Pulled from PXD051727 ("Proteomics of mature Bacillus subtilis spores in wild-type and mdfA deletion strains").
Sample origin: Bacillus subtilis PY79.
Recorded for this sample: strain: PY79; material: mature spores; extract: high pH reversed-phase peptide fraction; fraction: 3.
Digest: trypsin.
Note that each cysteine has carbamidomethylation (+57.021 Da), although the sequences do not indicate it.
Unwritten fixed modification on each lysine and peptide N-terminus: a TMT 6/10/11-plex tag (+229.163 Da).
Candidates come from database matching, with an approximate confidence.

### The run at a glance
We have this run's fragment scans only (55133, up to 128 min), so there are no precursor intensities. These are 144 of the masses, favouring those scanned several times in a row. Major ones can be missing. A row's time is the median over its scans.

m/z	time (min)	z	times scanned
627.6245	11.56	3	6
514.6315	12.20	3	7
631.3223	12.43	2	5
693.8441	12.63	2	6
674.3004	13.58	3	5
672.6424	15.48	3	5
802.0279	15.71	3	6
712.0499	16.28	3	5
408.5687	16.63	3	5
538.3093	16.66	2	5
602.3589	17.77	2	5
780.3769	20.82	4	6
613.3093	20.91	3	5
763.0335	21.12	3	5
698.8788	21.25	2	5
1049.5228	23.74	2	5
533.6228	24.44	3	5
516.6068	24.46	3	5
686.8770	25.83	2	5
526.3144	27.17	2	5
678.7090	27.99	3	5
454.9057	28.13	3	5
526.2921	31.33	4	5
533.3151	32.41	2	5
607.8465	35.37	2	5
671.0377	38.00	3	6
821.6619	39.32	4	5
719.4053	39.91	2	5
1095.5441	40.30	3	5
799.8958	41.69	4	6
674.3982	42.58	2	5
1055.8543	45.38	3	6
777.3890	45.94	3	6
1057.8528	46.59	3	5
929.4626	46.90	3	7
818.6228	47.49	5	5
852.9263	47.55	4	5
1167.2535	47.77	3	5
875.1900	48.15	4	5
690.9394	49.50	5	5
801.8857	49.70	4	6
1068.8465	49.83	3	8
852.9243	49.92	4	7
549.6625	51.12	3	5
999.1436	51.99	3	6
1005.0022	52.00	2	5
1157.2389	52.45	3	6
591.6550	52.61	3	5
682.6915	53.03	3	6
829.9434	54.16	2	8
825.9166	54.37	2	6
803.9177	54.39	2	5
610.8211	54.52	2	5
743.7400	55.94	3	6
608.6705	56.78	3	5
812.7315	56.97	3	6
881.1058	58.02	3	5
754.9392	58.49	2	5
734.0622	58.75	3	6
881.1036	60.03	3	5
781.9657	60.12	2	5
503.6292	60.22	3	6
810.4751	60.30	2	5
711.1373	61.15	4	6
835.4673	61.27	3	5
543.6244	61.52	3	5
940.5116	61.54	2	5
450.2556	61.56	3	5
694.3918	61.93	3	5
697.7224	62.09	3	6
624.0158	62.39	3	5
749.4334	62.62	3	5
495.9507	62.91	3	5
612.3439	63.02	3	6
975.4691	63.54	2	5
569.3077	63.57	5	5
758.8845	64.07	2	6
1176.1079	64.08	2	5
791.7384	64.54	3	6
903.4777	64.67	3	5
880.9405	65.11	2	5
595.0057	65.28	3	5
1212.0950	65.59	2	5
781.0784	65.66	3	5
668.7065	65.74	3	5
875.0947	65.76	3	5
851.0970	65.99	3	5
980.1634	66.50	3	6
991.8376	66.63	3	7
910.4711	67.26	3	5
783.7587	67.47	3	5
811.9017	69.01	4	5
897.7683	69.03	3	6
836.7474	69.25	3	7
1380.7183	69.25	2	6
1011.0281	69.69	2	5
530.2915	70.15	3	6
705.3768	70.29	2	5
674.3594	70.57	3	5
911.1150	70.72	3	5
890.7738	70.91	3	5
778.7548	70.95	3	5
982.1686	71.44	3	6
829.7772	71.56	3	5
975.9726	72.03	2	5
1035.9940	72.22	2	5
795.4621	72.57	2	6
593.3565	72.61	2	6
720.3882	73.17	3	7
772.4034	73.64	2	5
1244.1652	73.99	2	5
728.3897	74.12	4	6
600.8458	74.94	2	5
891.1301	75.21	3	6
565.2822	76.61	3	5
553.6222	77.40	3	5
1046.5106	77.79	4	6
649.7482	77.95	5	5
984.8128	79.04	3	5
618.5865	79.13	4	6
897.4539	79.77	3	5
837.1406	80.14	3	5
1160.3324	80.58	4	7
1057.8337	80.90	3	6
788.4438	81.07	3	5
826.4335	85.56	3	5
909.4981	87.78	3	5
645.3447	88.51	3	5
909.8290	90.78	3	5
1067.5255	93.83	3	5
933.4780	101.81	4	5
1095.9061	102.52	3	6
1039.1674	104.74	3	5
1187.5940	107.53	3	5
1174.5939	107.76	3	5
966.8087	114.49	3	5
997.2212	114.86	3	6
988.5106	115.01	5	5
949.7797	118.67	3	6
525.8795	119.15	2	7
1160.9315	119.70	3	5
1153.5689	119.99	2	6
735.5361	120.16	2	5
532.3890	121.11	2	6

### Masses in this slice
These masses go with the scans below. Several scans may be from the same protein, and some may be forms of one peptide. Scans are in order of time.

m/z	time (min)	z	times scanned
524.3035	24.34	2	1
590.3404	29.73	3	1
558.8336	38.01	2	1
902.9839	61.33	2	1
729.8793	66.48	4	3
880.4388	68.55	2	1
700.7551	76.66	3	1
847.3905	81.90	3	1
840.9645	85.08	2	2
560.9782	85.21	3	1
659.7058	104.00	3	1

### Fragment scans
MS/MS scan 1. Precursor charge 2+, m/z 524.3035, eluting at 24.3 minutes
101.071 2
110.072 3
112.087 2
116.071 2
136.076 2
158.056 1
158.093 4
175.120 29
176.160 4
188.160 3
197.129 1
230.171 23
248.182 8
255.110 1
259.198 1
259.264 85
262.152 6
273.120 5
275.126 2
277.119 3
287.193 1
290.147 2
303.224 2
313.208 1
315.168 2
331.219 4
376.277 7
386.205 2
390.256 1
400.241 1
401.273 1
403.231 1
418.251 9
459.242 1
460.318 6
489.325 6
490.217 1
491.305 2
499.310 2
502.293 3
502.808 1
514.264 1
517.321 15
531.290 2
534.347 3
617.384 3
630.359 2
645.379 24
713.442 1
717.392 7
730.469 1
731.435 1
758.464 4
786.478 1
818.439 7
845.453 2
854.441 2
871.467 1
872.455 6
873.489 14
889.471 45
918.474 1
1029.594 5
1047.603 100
Plausible peptides:
1) TSVQIDR - almost certain, 99%
Peak annotations: 175.120 = y1, 290.147 = y2, 403.231 = y3, 531.290 = y4, 630.359 = y5, 717.392 = y6, 331.219 = b1, 418.251 = b2, 517.321 = b3, 645.379 = b4, 758.464 = b5, 873.489 = b6, 158.093 = y1-NH3, 273.120 = y2-NH3, 386.205 = y3-NH3, 514.264 = y4-NH3, 400.241 = b2-H2O, 499.310 = b3-H2O, 303.224 = a1, 390.256 = a2, 489.325 = a3, 617.384 = a4, 730.469 = a5, 1047.603 = prec, 315.168 = int. SVQ, 101.071 = Imm-Q, 112.087 = Imm-R-NH3, 230.171 = tag ion

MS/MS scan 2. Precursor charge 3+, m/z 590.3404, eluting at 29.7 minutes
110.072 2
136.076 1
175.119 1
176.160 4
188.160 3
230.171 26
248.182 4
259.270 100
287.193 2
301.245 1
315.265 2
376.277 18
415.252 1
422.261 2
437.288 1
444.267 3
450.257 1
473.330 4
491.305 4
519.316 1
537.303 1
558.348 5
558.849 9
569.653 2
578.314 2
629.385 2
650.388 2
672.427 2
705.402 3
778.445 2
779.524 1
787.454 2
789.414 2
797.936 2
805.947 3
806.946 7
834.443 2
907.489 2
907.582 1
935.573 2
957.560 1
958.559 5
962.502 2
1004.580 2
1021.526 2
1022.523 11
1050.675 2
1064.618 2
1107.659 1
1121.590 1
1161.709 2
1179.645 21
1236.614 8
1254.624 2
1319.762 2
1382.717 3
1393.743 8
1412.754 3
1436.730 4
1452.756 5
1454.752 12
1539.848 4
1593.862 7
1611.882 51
Plausible peptides:
1) GYKQEDVDK - almost certain, 99%
Peak annotations: 376.277 = y1, 491.305 = y2, 705.402 = y4, 834.443 = y5, 962.502 = y6, 1319.762 = y7, 287.193 = b1, 450.257 = b2, 935.573 = b4, 1064.618 = b5, 1179.645 = b6, 1393.743 = b8, 422.261 = a2, 779.524 = a3, 907.582 = a4, 136.076 = Imm-Y, 230.171 = tag ion

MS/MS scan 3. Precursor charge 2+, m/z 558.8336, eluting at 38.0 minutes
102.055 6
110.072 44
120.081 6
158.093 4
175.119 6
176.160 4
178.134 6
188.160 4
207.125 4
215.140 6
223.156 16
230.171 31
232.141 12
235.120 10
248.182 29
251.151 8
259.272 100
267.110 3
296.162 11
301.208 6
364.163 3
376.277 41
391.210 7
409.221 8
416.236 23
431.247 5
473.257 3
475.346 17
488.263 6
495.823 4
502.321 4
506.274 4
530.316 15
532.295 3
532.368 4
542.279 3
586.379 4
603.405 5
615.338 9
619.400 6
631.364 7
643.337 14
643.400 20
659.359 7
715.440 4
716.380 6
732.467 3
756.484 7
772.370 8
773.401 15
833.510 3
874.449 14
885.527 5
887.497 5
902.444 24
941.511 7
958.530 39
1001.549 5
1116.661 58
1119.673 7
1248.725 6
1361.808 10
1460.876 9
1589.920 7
Plausible peptides:
1) GGSVLLEGR - highly likely, 90%
Peak annotations: 175.119 = y1, 232.141 = y2, 431.247 = b3, 530.316 = b4, 643.400 = b5, 756.484 = b6, 885.527 = b7, 158.093 = y1-NH3, 502.321 = a4, 1116.661 = prec, 102.055 = Imm-E, 230.171 = tag ion

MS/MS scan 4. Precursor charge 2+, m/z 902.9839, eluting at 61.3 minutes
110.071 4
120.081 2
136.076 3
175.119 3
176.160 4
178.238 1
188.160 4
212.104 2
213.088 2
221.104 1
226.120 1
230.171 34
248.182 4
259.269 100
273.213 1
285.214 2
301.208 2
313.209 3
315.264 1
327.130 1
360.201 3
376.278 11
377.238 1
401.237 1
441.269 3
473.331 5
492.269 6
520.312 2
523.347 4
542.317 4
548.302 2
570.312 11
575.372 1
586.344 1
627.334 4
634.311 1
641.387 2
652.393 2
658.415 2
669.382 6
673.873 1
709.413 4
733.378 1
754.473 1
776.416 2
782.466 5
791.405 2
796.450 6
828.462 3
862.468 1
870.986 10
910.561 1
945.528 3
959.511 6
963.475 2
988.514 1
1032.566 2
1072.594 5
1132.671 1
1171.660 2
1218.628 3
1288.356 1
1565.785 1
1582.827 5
Plausible peptides:
1) M[Oxidation]QEVLYSGEFK - almost certain, 99%
Peak annotations: 376.278 = y1, 523.347 = y2, 652.393 = y3, 709.413 = y4, 796.450 = y5, 959.511 = y6, 1072.594 = y7, 1171.660 = y8, 634.311 = b3, 733.378 = b4, 441.269 = b2-CH4SO, 570.312 = b3-CH4SO, 669.382 = b4-CH4SO, 782.466 = b5-CH4SO, 828.462 = b5-H2O, 945.528 = b6-CH4SO, 1032.566 = b7-CH4SO, 1218.628 = b9-CH4SO, 870.986 = prec-CH4SO(2+), 120.081 = Imm-F, 136.076 = Imm-Y, 230.171 = tag ion

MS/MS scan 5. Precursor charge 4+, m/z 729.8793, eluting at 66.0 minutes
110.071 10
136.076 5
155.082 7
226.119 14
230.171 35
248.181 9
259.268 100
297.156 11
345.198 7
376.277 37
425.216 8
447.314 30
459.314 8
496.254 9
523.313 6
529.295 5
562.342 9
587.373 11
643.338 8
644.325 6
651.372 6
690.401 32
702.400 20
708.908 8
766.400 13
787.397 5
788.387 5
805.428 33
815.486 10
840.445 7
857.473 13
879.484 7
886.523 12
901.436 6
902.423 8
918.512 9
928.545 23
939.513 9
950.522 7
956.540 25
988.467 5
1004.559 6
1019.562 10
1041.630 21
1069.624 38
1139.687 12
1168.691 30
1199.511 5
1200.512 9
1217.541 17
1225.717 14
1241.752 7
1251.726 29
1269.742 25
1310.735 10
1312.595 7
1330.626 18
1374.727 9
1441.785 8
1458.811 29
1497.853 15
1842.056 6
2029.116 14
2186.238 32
Plausible peptides: unidentified
Some peaks fit a peptide that may have been co-isolated: ANNNSGNSNNLLVPGAAQAIDQM[Oxidation]K (4+, m/z 729.63): 376.277 = y1, 523.313 = y2, 529.295 = b3, 643.338 = b4, 651.372 = y3, 766.400 = y4, 879.484 = y5, 901.436 = b7, 950.522 = y6, 988.467 = b8, 1374.727 = y11

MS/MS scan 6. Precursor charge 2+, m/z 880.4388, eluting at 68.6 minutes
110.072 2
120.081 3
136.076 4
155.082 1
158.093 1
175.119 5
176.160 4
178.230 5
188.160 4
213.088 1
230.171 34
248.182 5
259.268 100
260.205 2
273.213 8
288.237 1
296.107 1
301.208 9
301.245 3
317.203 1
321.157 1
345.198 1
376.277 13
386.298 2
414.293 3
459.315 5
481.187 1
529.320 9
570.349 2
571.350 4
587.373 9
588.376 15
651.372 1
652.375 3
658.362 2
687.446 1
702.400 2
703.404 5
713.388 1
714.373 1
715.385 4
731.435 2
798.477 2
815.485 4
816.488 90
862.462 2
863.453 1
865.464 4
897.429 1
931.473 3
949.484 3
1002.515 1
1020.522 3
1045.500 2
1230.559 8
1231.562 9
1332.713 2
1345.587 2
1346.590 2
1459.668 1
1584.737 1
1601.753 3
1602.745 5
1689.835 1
Plausible peptides: unidentified

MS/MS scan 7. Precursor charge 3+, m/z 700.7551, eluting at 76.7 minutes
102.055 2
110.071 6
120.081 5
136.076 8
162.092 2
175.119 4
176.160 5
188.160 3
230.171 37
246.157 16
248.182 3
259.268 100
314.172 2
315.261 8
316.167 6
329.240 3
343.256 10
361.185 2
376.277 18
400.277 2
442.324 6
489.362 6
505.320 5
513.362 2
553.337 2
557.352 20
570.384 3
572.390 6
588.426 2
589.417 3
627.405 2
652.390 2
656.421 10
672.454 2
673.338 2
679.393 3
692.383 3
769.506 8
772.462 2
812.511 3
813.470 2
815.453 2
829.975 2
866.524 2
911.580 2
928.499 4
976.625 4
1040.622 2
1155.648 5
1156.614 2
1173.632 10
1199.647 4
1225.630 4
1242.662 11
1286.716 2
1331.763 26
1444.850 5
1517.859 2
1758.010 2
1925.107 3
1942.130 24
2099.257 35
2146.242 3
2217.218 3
Plausible peptides:
1) LVDVLPEENKEK - almost certain, 99%
Peak annotations: 376.277 = y1, 505.320 = y2, 976.625 = y4, 553.337 = y5(2+), 1331.763 = y7, 1444.850 = y8, 772.462 = y9(2+), 829.975 = y10(2+), 1758.010 = y11, 343.256 = b1, 442.324 = b2, 557.352 = b3, 656.421 = b4, 769.506 = b5, 315.261 = a1, 314.172 = int. VDV, 102.055 = Imm-E, 230.171 = tag ion

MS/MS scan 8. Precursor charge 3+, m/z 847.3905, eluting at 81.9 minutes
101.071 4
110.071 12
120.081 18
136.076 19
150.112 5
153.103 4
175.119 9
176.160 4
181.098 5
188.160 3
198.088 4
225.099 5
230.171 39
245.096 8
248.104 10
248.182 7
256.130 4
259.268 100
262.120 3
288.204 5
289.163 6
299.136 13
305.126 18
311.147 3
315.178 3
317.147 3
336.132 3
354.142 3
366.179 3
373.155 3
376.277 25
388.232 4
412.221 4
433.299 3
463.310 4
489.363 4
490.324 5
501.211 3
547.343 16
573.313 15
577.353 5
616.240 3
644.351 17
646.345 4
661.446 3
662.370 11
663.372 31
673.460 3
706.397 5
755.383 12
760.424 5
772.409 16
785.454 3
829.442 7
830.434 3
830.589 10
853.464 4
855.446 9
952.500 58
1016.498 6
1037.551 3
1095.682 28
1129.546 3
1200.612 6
Plausible peptides: not identified

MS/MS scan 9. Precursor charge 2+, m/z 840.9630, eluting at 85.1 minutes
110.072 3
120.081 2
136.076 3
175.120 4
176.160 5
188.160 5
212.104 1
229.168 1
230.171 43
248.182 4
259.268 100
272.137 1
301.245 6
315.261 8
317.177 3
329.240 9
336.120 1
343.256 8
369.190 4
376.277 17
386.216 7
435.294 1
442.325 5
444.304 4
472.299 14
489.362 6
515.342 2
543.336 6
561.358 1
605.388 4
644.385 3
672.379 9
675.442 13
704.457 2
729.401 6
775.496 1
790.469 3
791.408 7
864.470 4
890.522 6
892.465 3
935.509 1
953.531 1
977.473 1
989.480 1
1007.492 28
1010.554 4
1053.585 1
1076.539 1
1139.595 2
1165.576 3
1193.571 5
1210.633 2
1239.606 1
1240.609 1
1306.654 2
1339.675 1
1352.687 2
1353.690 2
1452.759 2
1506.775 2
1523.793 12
Plausible peptides:
1) VIYVADYIEPNR - almost certain, 99%
Peak annotations: 175.120 = y1, 386.216 = y3, 791.408 = y6, 977.473 = y8, 1076.539 = y9, 1239.606 = y10, 1352.687 = y11, 329.240 = b1, 442.325 = b2, 605.388 = b3, 704.457 = b4, 775.496 = b5, 890.522 = b6, 1053.585 = b7, 272.137 = y2-NH3, 369.190 = y3-NH3, 301.245 = a1, 136.076 = Imm-Y, 230.171 = tag ion, 1240.609 = y10+i, 1353.690 = y11+i

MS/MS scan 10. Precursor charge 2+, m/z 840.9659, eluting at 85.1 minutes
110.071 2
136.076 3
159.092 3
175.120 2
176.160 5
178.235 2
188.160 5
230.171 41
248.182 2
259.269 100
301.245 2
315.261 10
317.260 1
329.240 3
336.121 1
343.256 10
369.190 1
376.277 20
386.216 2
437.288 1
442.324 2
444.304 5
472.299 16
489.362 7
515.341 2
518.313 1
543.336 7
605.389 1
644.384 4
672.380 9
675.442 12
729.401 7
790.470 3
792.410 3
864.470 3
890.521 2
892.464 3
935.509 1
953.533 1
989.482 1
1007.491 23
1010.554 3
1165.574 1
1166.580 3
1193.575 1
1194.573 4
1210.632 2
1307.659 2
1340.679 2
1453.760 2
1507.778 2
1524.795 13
The same precursor as scan 9 and at about the same time. Shared peaks include that scan's b1, b2, b3, b6, y1 and y3.
Plausible peptides:
1) VIYVADYIEPNR - highly likely, 90%
Peak annotations: 175.120 = y1, 386.216 = y3, 329.240 = b1, 442.324 = b2, 605.389 = b3, 890.521 = b6, 369.190 = y3-NH3, 301.245 = a1, 136.076 = Imm-Y, 230.171 = tag ion

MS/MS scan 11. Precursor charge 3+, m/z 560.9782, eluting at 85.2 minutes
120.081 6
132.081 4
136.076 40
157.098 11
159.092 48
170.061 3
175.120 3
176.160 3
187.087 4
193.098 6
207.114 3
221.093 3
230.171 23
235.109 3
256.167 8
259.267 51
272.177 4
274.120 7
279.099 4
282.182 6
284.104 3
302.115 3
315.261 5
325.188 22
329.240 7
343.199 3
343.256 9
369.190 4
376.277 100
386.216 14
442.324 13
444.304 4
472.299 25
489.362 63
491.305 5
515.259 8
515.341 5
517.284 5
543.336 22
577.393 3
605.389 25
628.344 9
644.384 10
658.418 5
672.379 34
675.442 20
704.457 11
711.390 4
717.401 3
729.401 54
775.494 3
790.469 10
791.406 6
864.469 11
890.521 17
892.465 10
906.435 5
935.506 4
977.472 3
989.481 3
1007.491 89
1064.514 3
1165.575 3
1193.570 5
The same neutral mass as scan 9, in a different charge state and at about the same time. Shared peaks include scan 9's b3, b4, b5, b6, y1, y3, y6 and y8.
Plausible peptides:
1) VIYVADYIEPNR - almost certain, 99%
Peak annotations: 175.120 = y1, 386.216 = y3, 515.259 = y4, 628.344 = y5, 791.406 = y6, 906.435 = y7, 977.472 = y8, 329.240 = b1, 442.324 = b2, 605.389 = b3, 704.457 = b4, 775.494 = b5, 890.521 = b6, 369.190 = y3-NH3, 577.393 = a3, 136.076 = Imm-Y, 230.171 = tag ion

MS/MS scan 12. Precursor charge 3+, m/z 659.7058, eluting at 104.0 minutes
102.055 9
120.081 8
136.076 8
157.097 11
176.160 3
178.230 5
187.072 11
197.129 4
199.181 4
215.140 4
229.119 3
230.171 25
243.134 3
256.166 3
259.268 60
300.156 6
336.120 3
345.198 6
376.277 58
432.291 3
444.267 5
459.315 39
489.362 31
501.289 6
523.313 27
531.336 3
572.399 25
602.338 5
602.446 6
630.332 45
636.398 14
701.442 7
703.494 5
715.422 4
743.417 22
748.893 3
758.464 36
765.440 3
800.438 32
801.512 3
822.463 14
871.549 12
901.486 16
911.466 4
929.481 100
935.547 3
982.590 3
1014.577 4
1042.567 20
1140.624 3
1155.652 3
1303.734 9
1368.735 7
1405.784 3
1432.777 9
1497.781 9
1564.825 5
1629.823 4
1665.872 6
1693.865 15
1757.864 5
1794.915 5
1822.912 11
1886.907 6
Plausible peptides:
1) DVGEIGEILGELM[Oxidation]K - almost certain, 99%
Peak annotations: 376.277 = y1, 523.313 = y2, 636.398 = y3, 765.440 = y4, 822.463 = y5, 935.547 = y6, 345.198 = b1, 444.267 = b2, 501.289 = b3, 630.332 = b4, 743.417 = b5, 800.438 = b6, 929.481 = b7, 1042.567 = b8, 1155.652 = b9, 459.315 = y2-CH4SO, 572.399 = y3-CH4SO, 701.442 = y4-CH4SO, 758.464 = y5-CH4SO, 871.549 = y6-CH4SO, 911.466 = b7-H2O, 602.338 = a4, 715.422 = a5, 901.486 = a7, 1014.577 = a8, 157.097 = int. VG, 187.072 = int. GE, 215.140 = int. EI-CO, 243.134 = int. EI, 300.156 = int. GEI, 102.055 = Imm-E, 230.171 = tag ion

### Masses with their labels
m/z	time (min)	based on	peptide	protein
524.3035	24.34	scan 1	TSVQIDR	yaaN
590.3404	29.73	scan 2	GYKQEDVDK	gpsB
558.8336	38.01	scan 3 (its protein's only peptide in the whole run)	GGSVLLEGR	yusV (rests on one peptide)
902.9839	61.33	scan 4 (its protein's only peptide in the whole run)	M[Oxidation]QEVLYSGEFK	yfhE (rests on one peptide)
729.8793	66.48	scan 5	unknown	-
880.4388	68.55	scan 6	unknown	-
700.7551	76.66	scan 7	LVDVLPEENKEK	yaaN
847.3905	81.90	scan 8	unknown	-
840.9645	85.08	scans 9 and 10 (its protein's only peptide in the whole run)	VIYVADYIEPNR	yqeK (rests on one peptide)
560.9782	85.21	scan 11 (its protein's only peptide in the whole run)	VIYVADYIEPNR	yqeK (rests on one peptide)
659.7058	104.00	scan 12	DVGEIGEILGELM[Oxidation]K	yaaN

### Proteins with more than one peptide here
- Scans 1, 7 and 12: 3 peptides of Uncharacterized protein YaaN (yaaN, P37535). These scans cover residues 39-50, 92-105 and 144-150 of its 386 residues.